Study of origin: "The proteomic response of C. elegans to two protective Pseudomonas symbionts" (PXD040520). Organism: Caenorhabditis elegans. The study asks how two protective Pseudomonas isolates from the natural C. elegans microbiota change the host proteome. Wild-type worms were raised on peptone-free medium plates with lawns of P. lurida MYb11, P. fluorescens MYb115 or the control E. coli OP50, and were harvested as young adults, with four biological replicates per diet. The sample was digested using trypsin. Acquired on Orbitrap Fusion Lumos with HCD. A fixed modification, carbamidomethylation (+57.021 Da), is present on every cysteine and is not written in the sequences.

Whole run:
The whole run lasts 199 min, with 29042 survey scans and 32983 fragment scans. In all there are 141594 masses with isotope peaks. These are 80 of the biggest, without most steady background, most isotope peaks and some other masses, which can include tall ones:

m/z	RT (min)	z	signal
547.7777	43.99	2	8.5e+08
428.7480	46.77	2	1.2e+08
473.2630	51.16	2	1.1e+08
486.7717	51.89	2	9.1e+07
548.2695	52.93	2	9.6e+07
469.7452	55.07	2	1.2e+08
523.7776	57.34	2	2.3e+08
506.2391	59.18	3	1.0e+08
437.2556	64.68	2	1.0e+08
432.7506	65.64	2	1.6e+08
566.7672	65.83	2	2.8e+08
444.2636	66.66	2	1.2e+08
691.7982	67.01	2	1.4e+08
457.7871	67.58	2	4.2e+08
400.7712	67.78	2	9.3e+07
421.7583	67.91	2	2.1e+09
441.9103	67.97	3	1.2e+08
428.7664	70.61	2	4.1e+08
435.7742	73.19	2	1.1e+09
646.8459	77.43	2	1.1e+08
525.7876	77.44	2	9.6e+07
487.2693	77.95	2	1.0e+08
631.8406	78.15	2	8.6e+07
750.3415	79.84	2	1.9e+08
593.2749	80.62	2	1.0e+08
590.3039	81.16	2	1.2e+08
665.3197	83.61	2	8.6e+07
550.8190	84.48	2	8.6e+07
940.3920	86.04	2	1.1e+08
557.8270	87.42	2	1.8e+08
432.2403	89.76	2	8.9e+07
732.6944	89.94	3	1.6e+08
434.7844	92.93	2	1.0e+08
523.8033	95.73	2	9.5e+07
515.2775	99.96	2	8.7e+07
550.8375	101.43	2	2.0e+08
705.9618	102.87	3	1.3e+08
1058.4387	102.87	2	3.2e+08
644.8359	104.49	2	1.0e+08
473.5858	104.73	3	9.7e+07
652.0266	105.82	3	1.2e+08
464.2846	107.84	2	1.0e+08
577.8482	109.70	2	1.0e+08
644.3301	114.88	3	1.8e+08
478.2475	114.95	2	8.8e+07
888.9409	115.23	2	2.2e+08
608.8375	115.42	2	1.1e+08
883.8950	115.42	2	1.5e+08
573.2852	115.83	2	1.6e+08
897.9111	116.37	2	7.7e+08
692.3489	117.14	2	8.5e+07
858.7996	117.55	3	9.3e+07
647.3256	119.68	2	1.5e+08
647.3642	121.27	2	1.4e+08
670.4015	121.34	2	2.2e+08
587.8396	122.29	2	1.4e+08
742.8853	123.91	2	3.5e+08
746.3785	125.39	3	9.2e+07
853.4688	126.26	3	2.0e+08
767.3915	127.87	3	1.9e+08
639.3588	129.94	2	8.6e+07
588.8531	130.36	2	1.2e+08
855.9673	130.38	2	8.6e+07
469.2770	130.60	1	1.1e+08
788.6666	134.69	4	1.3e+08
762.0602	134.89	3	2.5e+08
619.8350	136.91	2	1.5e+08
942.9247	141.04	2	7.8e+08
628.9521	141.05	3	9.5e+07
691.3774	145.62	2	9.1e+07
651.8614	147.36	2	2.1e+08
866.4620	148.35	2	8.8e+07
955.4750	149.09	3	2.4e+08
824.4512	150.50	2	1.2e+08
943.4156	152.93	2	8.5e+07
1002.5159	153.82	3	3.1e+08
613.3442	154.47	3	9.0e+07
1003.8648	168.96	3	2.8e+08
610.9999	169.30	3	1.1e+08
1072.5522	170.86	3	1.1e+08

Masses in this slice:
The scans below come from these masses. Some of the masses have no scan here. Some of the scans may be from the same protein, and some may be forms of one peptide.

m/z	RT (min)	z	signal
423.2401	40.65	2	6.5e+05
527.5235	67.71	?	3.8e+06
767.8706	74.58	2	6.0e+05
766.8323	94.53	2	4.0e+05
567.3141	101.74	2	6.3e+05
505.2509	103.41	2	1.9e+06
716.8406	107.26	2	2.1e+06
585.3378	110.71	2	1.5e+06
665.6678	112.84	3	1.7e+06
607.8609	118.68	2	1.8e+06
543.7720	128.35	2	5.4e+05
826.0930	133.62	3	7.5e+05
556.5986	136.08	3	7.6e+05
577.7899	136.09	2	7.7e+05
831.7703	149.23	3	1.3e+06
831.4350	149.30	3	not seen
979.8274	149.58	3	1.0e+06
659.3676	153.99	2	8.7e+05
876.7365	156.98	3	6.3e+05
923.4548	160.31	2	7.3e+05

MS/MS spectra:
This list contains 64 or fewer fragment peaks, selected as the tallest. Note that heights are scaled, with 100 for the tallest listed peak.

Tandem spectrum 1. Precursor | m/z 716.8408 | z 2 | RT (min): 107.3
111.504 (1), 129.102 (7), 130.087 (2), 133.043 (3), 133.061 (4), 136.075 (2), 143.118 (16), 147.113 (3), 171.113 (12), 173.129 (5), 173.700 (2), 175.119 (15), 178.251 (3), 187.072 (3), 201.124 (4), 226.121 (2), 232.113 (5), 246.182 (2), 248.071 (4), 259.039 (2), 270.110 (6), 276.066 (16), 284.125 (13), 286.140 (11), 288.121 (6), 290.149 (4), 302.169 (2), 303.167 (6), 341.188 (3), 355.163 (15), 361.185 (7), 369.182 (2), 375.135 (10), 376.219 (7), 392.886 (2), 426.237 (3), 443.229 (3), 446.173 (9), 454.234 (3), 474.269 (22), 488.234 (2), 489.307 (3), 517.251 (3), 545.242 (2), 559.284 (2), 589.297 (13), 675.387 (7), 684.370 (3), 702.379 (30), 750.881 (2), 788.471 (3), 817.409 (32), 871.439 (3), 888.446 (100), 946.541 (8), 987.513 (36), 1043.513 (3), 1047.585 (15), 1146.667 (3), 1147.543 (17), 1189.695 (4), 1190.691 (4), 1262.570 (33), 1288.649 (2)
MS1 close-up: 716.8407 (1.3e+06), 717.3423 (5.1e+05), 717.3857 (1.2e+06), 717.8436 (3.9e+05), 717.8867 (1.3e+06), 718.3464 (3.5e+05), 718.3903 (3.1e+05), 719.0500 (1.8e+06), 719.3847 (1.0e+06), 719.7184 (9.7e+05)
Candidate peptides:
#1 AVDCVADLDLADR (confidence 99%)
Protein: DNA replication licensing factor MCM3 (mcm-3, Q9XVR7)
Fragment ions:
133.043  immonium C(cam)
143.118  a2
171.113  b2
175.119  y1
248.071  int. DC-28
276.066  int. DC
286.140  b3
290.149  y2
361.185  y3
375.135  int. VDC
446.173  b4
474.269  y4
545.242  b5
589.297  y5
684.370  y6-18
702.379  y6
817.409  y7
888.446  y8
987.513  y9
1147.543  y10
1262.570  y11
Probably co-isolated: GETVTGTIWITQK/2 at m/z 717.39, with y1 147.113, b2 187.072, b3 288.121, y3 376.219, b5 488.234, y4 489.307, y5 675.387, y6 788.471, y8 946.541, y9 1047.585

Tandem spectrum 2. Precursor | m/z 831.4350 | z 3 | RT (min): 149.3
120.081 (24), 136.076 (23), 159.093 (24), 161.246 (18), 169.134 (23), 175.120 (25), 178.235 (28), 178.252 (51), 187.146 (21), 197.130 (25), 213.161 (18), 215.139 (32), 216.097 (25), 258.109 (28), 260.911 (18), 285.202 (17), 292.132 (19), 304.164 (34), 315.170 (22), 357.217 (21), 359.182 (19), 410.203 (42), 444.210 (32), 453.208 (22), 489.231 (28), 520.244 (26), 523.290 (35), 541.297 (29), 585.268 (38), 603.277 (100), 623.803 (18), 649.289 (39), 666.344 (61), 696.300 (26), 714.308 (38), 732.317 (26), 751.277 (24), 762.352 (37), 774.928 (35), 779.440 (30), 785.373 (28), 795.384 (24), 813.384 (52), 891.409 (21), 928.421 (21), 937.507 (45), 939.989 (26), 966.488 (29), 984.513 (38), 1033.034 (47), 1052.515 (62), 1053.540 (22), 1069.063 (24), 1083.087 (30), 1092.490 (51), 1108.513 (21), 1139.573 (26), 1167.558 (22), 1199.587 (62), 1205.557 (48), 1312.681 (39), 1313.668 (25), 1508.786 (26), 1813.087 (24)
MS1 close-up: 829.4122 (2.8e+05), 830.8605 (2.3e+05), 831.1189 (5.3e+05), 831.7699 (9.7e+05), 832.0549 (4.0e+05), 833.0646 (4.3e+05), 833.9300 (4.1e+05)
Candidate peptides:
#1 EQIGIVSQEPVLFDGTIYENIK (confidence 90%)
Protein: ABC-type xenobiotic transporter (pgp-2, A0A0K3AQN5)
Fragment ions:
120.081  immonium F
136.076  immonium Y
258.109  b2
357.217  y3-17
410.203  b4-18
444.210  int. VSQE
523.290  b5-18
541.297  b5
666.344  y5
779.440  y6
937.507  y8
966.488  b9-18
984.513  b9
1033.034  y18(2+)
1052.515  y9
1199.587  y10
1312.681  y11
1508.786  y13

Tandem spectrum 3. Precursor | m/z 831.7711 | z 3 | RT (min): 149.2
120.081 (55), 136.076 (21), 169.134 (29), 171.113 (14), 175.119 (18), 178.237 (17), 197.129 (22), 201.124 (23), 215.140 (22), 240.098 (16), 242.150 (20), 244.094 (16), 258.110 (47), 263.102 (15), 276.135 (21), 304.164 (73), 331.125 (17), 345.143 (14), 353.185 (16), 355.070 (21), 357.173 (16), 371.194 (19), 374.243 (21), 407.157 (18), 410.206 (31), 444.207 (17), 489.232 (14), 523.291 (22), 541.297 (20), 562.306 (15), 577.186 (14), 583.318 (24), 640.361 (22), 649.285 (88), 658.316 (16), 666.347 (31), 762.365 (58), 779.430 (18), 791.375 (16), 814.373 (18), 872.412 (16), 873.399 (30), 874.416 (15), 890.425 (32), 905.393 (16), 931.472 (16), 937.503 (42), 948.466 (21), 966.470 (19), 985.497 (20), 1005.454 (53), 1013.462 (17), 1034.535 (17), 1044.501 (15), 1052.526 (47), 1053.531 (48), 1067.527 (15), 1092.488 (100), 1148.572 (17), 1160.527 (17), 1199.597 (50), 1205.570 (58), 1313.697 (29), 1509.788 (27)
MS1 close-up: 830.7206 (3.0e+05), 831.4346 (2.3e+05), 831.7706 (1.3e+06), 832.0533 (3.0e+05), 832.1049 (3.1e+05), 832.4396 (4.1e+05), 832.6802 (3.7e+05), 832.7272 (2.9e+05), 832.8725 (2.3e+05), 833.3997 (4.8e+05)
Candidate peptides:
#1 EQIGIVSQEPVLFDGTIYENIK selected as M+1 (confidence 90%)
Protein: ABC-type xenobiotic transporter (pgp-2, A0A0K3AQN5)
Fragment ions:
120.081  immonium F
136.076  immonium Y
240.098  b2-18
258.110  b2
345.143  int. SQE
353.185  b3-18
371.194  b3
374.243  y3
407.157  int. YEN
410.206  b4-18
444.207  int. VSQE
523.291  b5-18
541.297  b5
640.361  b6
666.347  y5
779.430  y6
937.503  y8
1052.526  y9
1053.531  y9 13C
1199.597  y10

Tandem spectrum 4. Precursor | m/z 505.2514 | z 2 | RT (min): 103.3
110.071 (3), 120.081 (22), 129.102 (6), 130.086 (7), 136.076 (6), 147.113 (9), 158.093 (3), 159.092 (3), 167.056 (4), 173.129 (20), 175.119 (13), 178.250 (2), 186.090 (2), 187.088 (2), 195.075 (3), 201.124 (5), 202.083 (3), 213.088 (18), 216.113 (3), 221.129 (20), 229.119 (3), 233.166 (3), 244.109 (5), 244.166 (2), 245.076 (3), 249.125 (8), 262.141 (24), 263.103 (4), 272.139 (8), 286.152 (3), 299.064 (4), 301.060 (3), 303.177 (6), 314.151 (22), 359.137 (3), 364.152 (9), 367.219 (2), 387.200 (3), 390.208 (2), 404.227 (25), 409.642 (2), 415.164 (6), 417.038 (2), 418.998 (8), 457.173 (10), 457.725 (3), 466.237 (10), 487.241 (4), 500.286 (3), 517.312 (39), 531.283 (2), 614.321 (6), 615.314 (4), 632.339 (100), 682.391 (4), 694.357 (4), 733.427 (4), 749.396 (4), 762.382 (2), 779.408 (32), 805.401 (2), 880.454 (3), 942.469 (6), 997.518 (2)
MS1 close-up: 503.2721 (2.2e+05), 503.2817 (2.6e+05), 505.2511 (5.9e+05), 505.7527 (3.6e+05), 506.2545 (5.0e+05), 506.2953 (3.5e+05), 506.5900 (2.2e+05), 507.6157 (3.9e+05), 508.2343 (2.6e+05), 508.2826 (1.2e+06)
Candidate peptides:
#1 [Acetyl]-STFDLTQR (confidence 99%)
Protein: Eukaryotic translation initiation factor 3 subunit E (eif-3.E, O61820)
Fragment ions:
120.081  immonium F
158.093  y1-17
175.119  y1
201.124  int. DL-28
213.088  b2-18
221.129  int. TF-28
229.119  int. DL
249.125  int. TF
263.103  int. FD
286.152  y2-17
303.177  y2
364.152  int. TFD
387.200  y3-17
390.208  y6(2+)
404.227  y3
500.286  y4-17
517.312  y4
615.314  y5-17
632.339  y5
762.382  y6-17
779.408  y6
880.454  y7

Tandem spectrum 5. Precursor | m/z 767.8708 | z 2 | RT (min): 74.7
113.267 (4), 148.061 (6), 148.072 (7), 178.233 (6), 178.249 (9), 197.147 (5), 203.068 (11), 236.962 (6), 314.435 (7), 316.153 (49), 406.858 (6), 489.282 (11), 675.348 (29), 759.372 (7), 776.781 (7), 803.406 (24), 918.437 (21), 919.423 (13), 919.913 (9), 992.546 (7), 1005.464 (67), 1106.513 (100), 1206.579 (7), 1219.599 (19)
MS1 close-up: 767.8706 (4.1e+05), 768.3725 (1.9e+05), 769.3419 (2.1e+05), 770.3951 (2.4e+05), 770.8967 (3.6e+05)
Candidate peptides:
#1 SDLLTSDQGESAGVR (confidence 99%)
Protein: RRM domain-containing protein (rbd-1, Q9XU67)
Fragment ions:
203.068  b2
316.153  b3
489.282  y5
675.348  y7
803.406  y8
918.437  y9
1005.464  y10
1106.513  y11
1219.599  y12

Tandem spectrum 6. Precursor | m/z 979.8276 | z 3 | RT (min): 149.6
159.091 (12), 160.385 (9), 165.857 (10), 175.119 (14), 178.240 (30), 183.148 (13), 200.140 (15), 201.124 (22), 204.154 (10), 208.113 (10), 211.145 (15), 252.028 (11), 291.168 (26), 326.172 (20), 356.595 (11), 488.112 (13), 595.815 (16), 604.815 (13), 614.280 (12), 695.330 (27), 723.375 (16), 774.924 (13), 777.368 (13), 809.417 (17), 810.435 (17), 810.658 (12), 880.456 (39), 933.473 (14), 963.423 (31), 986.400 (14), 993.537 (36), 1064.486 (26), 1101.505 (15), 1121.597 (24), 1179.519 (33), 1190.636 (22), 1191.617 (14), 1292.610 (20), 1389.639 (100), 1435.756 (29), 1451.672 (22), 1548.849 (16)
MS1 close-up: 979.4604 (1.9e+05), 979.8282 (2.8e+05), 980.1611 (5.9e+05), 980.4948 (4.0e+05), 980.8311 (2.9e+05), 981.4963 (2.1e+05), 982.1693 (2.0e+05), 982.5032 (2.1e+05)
Candidate peptides:
#1 SGISDVHLALQSLNLPLDTADEDEIGSK (confidence 90%)
Protein: E3 UFM1-protein ligase 1 homolog (ufl-1, Q17750)
Fragment ions:
183.148  int. LP-28
201.124  int. IS
211.145  int. LP
291.168  y3
326.172  int. PLD
595.815  b12-18(2+)
604.815  b12(2+)
695.330  y13(2+)
774.924  b15(2+)
777.368  y7
809.417  b8
880.456  b9
963.423  y9
993.537  b10
1064.486  y10
1121.597  b11
1179.519  y11
1190.636  b12-18
1191.617  b12-17
1292.610  y12
1389.639  y13
1435.756  b14
1548.849  b15

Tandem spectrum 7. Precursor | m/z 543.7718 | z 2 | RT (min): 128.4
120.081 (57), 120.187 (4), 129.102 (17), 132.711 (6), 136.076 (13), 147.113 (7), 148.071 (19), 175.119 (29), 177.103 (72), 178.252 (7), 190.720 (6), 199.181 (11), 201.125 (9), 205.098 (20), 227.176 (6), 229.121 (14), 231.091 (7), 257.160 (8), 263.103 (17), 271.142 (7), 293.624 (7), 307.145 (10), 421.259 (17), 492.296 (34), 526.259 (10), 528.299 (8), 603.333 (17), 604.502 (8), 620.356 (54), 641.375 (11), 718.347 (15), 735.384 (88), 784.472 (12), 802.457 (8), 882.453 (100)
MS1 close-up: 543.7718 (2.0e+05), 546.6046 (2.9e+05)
Candidate peptides:
#1 GFFDQAFVR (confidence 99%)
Protein: Cytochrome b-c1 complex subunit 8 (CELE_R07E4.3, Q21817)
Fragment ions:
120.081  immonium F
175.119  y1
177.103  a2
205.098  b2
257.160  y2-17
263.103  int. FD
421.259  y3
492.296  y4
603.333  y5-17
620.356  y5
735.384  y6
882.453  y7

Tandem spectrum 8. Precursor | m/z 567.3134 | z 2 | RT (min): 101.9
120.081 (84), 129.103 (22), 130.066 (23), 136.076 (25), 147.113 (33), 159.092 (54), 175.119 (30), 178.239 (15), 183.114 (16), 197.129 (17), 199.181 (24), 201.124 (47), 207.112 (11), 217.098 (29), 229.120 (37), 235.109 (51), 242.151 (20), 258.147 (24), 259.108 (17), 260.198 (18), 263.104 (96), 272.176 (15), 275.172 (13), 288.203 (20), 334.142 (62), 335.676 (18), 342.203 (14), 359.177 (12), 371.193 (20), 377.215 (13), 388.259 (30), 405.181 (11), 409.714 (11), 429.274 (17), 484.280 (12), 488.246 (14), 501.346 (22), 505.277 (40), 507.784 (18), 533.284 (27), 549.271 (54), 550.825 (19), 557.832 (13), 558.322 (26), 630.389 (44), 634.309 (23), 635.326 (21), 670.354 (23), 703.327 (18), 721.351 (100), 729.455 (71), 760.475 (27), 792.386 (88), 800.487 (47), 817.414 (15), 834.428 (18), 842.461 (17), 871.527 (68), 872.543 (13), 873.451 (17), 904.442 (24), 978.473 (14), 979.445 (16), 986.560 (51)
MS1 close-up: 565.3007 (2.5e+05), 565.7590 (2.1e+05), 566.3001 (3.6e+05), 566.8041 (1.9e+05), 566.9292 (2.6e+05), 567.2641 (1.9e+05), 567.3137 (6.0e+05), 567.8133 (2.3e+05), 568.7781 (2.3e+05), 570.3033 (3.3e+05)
Candidate peptides:
#1 FDAAVEIIQK (confidence 99%)
Protein: Acyl-CoA-binding protein homolog 3 (acbp-3, Q20507)
Fragment ions:
120.081  immonium F
129.103  y1-18
147.113  y1
235.109  a2
242.151  int. AAV
258.147  y2-17
263.104  b2
275.172  y2
334.142  b3
342.203  int. VEI
371.193  int. AAVE
388.259  y3
405.181  b4
484.280  int. EIIQ
501.346  y4
558.322  precursor-18(2+)
630.389  y5
729.455  y6
800.487  y7
871.527  y8
986.560  y9
Probably co-isolated: LDSGNFSWASEQTTR/3 at m/z 566.93, with y1 175.119, b2 229.120, y3 377.215, y4 505.277, y6 721.351, y7 792.386, y8 978.473

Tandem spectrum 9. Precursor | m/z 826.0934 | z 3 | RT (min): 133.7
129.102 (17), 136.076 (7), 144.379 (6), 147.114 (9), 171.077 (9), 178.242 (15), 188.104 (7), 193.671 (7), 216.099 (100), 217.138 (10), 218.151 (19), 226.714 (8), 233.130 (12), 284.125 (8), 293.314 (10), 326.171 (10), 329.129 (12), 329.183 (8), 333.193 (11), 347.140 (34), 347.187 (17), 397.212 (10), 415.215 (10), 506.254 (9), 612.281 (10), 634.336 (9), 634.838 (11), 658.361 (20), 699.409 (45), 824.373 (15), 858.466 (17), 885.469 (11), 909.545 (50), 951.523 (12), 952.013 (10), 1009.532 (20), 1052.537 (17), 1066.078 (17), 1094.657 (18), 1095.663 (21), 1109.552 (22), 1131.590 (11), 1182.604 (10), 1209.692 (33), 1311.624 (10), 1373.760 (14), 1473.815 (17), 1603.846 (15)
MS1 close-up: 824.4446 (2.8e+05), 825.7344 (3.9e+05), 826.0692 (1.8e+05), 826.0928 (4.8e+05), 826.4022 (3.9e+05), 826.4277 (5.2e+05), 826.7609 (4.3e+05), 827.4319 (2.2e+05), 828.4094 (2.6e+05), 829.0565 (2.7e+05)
Candidate peptides:
#1 TNMIDSVIETYN[Deamidated]GKPIPAAIEAK (confidence 98%)
Protein: Eukaryotic translation initiation factor 3 subunit E (eif-3.E, O61820)
Fragment ions:
129.102  y1-18
136.076  immonium Y
147.114  y1
188.104  a2
216.099  b2
218.151  y2
329.129  b3-18
329.183  y3-18
347.140  b3
699.409  y7
858.466  y16(2+)
909.545  y9
951.523  y18(2+)
1094.657  y11
1095.663  y11 13C
1209.692  y12
1473.815  y14

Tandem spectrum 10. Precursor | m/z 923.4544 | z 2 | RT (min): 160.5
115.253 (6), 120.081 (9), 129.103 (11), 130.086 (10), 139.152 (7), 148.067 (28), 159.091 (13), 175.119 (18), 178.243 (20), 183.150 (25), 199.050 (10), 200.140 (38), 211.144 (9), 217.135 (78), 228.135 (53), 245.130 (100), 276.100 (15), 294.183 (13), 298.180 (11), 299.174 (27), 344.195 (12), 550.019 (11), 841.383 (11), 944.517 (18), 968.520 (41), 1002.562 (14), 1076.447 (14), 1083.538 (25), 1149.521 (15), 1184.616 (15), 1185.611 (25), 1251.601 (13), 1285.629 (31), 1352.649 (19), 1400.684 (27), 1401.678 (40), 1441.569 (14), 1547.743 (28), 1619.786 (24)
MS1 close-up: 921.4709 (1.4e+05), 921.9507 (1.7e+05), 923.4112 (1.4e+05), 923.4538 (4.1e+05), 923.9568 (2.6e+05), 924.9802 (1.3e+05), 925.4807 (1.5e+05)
Candidate peptides:
#1 NLAFDTTDGSLEFLFR (confidence 99%)
Protein: RRM domain-containing protein (rbd-1, Q9XU67)
Fragment ions:
120.081  immonium F
175.119  y1
200.140  a2
228.135  b2
299.174  b3
968.520  y8
1083.538  y9
1184.616  y10
1285.629  y11
1400.684  y12
1401.678  y12 13C
1547.743  y13

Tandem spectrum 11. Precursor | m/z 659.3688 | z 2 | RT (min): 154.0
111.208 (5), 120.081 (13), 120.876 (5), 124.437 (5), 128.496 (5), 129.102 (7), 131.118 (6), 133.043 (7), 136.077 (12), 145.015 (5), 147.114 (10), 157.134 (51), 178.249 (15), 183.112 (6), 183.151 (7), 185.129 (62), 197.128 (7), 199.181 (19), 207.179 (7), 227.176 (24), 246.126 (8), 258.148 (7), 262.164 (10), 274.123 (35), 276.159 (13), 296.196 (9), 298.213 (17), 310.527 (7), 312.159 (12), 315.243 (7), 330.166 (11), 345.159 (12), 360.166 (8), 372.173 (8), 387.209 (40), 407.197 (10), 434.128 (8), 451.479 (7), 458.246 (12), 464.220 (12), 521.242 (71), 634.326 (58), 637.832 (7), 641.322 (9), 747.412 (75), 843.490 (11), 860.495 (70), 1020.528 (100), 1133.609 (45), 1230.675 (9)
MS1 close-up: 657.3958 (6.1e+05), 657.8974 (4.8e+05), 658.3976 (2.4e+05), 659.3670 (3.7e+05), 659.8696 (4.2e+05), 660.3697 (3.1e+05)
Candidate peptides:
#1 ALLCLLLGGMEK (confidence 99%)
Protein: DNA replication licensing factor MCM3 (mcm-3, Q9XVR7)
Fragment ions:
129.102  y1-18
133.043  immonium C(cam)
147.114  y1
157.134  a2
185.129  b2
199.181  int. LL-28
227.176  int. LL
246.126  int. LC-28
258.148  y2-18
274.123  int. LC
276.159  y2
298.213  b3
387.209  int. LLC
407.197  y3
458.246  b4
464.220  y4
521.242  y5
634.326  y6
747.412  y7
860.495  y8
1020.528  y9
1133.609  y10

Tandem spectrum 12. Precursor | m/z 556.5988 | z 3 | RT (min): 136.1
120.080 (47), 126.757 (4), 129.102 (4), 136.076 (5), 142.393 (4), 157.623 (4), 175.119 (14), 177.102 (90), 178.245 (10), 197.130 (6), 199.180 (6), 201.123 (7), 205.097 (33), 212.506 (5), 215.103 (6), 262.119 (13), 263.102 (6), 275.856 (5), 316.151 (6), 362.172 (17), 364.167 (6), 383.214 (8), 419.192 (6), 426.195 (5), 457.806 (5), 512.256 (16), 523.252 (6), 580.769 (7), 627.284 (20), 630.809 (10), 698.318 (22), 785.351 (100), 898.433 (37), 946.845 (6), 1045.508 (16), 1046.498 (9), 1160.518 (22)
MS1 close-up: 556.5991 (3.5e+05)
Candidate peptides:
#1 GFGFVDFISADEAHR (confidence 99%)
Protein: RRM domain-containing protein (rbd-1, Q9XU67)
Fragment ions:
120.080  immonium F
175.119  y1
177.102  a2
201.123  int. IS
205.097  b2
215.103  int. VD
262.119  b3
263.102  int. DF
362.172  int. FVD
383.214  y3
419.192  int. GFVD
512.256  y4
523.252  y9(2+)
580.769  y10(2+)
627.284  y5
698.318  y6
785.351  y7
898.433  y8
1045.508  y9
1160.518  y10

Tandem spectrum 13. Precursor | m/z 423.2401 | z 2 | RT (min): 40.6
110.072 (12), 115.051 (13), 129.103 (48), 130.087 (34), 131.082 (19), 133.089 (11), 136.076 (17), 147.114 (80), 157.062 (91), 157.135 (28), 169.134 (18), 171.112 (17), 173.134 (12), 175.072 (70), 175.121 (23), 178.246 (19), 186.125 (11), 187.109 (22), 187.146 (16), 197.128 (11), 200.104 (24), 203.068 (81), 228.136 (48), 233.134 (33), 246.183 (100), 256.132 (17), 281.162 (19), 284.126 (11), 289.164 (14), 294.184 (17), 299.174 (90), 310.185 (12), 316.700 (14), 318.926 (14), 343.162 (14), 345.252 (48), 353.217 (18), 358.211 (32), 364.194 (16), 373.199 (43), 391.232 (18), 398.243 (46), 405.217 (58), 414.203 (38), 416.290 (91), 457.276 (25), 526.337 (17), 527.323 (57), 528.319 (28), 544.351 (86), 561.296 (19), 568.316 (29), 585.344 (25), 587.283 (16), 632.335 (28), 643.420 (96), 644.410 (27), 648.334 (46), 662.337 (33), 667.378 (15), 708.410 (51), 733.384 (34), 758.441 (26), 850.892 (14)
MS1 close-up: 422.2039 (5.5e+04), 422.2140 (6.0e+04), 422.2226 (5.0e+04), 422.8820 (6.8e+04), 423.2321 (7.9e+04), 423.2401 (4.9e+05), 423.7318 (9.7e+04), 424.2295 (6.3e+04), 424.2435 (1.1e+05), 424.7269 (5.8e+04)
Candidate peptides:
#1 SDVQAVVK (confidence 99%)
Protein: DNA replication licensing factor MCM3 (mcm-3, Q9XVR7)
Fragment ions:
129.103  y1-18
130.087  y1-17
147.114  y1
175.072  a2
203.068  b2
246.183  y2
284.126  b3-18
299.174  int. VQA
343.162  int. DVQ
345.252  y3
398.243  int. VQAV
414.203  int. DVQA
416.290  y4
527.323  y5-17
544.351  y5
643.420  y6
758.441  y7

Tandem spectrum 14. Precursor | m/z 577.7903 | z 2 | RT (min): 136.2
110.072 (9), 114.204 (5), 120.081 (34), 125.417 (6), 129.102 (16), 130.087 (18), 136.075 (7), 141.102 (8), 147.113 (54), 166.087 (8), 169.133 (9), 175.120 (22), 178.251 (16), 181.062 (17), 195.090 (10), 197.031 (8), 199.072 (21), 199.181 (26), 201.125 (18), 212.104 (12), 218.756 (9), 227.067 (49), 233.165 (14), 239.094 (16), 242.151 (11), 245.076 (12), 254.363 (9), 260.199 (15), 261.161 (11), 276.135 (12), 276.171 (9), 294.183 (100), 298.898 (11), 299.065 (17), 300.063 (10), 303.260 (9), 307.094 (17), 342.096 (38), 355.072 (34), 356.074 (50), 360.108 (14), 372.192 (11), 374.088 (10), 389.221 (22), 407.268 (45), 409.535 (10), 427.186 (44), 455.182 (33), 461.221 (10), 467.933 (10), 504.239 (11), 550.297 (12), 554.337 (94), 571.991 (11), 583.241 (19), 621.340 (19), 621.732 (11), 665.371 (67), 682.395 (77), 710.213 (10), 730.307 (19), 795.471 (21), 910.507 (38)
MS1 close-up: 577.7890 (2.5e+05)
Candidate peptides:
#1 EDDLQFLFK (confidence 99%)
Protein: RRM domain-containing protein (rbd-1, Q9XU67)
Fragment ions:
120.081  immonium F
129.102  y1-18
130.087  y1-17
147.113  y1
227.067  b2-18
233.165  int. FL-28
242.151  int. LQ
245.076  b2
261.161  int. FL
276.135  int. QF
276.171  y2-18
294.183  y2
342.096  b3-18
360.108  b3
389.221  int. LQF
407.268  y3
455.182  b4-18
554.337  y4
583.241  b5-18
665.371  y5-17
682.395  y5
730.307  b6-18
910.507  y7

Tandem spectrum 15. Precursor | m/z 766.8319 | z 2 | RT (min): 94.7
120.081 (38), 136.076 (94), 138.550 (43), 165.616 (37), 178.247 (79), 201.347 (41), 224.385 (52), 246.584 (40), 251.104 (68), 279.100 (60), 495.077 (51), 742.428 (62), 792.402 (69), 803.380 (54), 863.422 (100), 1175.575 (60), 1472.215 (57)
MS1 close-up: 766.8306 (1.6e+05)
Candidate peptides:
#1 YDFDEAQEM[Oxidation]LQK (confidence 90%)
Protein: Eukaryotic translation initiation factor 3 subunit E (eif-3.E, O61820)
Fragment ions:
120.081  immonium F
136.076  immonium Y
251.104  a2
279.100  b2
792.402  y6
863.422  y7

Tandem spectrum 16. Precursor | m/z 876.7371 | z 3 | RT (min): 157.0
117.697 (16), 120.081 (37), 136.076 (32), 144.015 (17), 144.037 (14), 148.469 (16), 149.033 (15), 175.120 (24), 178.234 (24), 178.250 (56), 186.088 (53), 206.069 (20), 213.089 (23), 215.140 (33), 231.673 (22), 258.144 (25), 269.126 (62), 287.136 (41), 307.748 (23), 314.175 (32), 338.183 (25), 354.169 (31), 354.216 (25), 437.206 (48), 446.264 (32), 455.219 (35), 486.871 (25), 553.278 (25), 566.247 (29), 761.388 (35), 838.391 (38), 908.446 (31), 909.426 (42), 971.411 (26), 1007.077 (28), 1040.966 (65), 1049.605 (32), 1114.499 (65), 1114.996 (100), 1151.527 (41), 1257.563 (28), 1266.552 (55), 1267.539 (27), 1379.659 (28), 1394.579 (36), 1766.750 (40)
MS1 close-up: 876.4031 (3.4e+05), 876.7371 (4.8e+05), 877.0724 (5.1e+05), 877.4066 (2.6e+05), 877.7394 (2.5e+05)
Candidate peptides:
#1 [Gln->pyro-Glu]-QEITEQYLNFLDNQADTFHYR (confidence 90%)
Protein: DNA replication licensing factor MCM3 (mcm-3, Q9XVR7)
Fragment ions:
120.081  immonium F
136.076  immonium Y
175.120  y1
213.089  a2
338.183  y2
354.169  b3
437.206  b4-18
455.219  b4
566.247  b5-18
838.391  y6
909.426  y7
1151.527  y9
1266.552  y10
1379.659  y11

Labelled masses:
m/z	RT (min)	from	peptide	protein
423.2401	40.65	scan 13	SDVQAVVK	mcm-3
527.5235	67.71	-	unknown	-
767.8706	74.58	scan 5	SDLLTSDQGESAGVR	rbd-1
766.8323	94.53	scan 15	YDFDEAQEM[Oxidation]LQK	eif-3.E
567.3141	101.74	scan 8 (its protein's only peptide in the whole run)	FDAAVEIIQK	acbp-3 (rests on one peptide)
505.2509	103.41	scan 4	[Acetyl]-STFDLTQR	eif-3.E
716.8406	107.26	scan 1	AVDCVADLDLADR	mcm-3
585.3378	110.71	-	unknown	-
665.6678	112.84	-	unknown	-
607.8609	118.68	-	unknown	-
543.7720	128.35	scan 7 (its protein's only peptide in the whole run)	GFFDQAFVR	Cytochrome b-c1 complex subunit 8 (Q21817) (rests on one peptide)
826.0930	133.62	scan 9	TNMIDSVIETYN[Deamidated]GKPIPAAIEAK	eif-3.E
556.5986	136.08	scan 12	GFGFVDFISADEAHR	rbd-1
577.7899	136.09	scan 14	EDDLQFLFK	rbd-1
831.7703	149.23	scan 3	EQIGIVSQEPVLFDGTIYENIK selected as M+1	pgp-2
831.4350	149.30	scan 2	EQIGIVSQEPVLFDGTIYENIK	pgp-2
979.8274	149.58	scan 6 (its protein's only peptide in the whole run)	SGISDVHLALQSLNLPLDTADEDEIGSK	ufl-1 (rests on one peptide)
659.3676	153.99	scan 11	ALLCLLLGGMEK	mcm-3
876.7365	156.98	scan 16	[Gln->pyro-Glu]-QEITEQYLNFLDNQADTFHYR	mcm-3
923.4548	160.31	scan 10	NLAFDTTDGSLEFLFR	rbd-1

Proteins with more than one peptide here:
- Scans 1, 11, 13 and 16: 4 peptides of DNA replication licensing factor MCM3 (mcm-3, Q9XVR7). These scans cover residues 19-39, 93-100, 221-233 and 319-330 of its 812 residues.
- Scans 4, 9 and 15: 3 peptides of Eukaryotic translation initiation factor 3 subunit E (eif-3.E, O61820). These scans cover residues 2-9, 48-70 and 301-312 of its 432 residues.
- Scans 5, 10, 12 and 14: 4 peptides of RRM domain-containing protein (rbd-1, Q9XU67). These scans cover residues 292-300, 433-447, 647-662 and 791-805 of its 872 residues.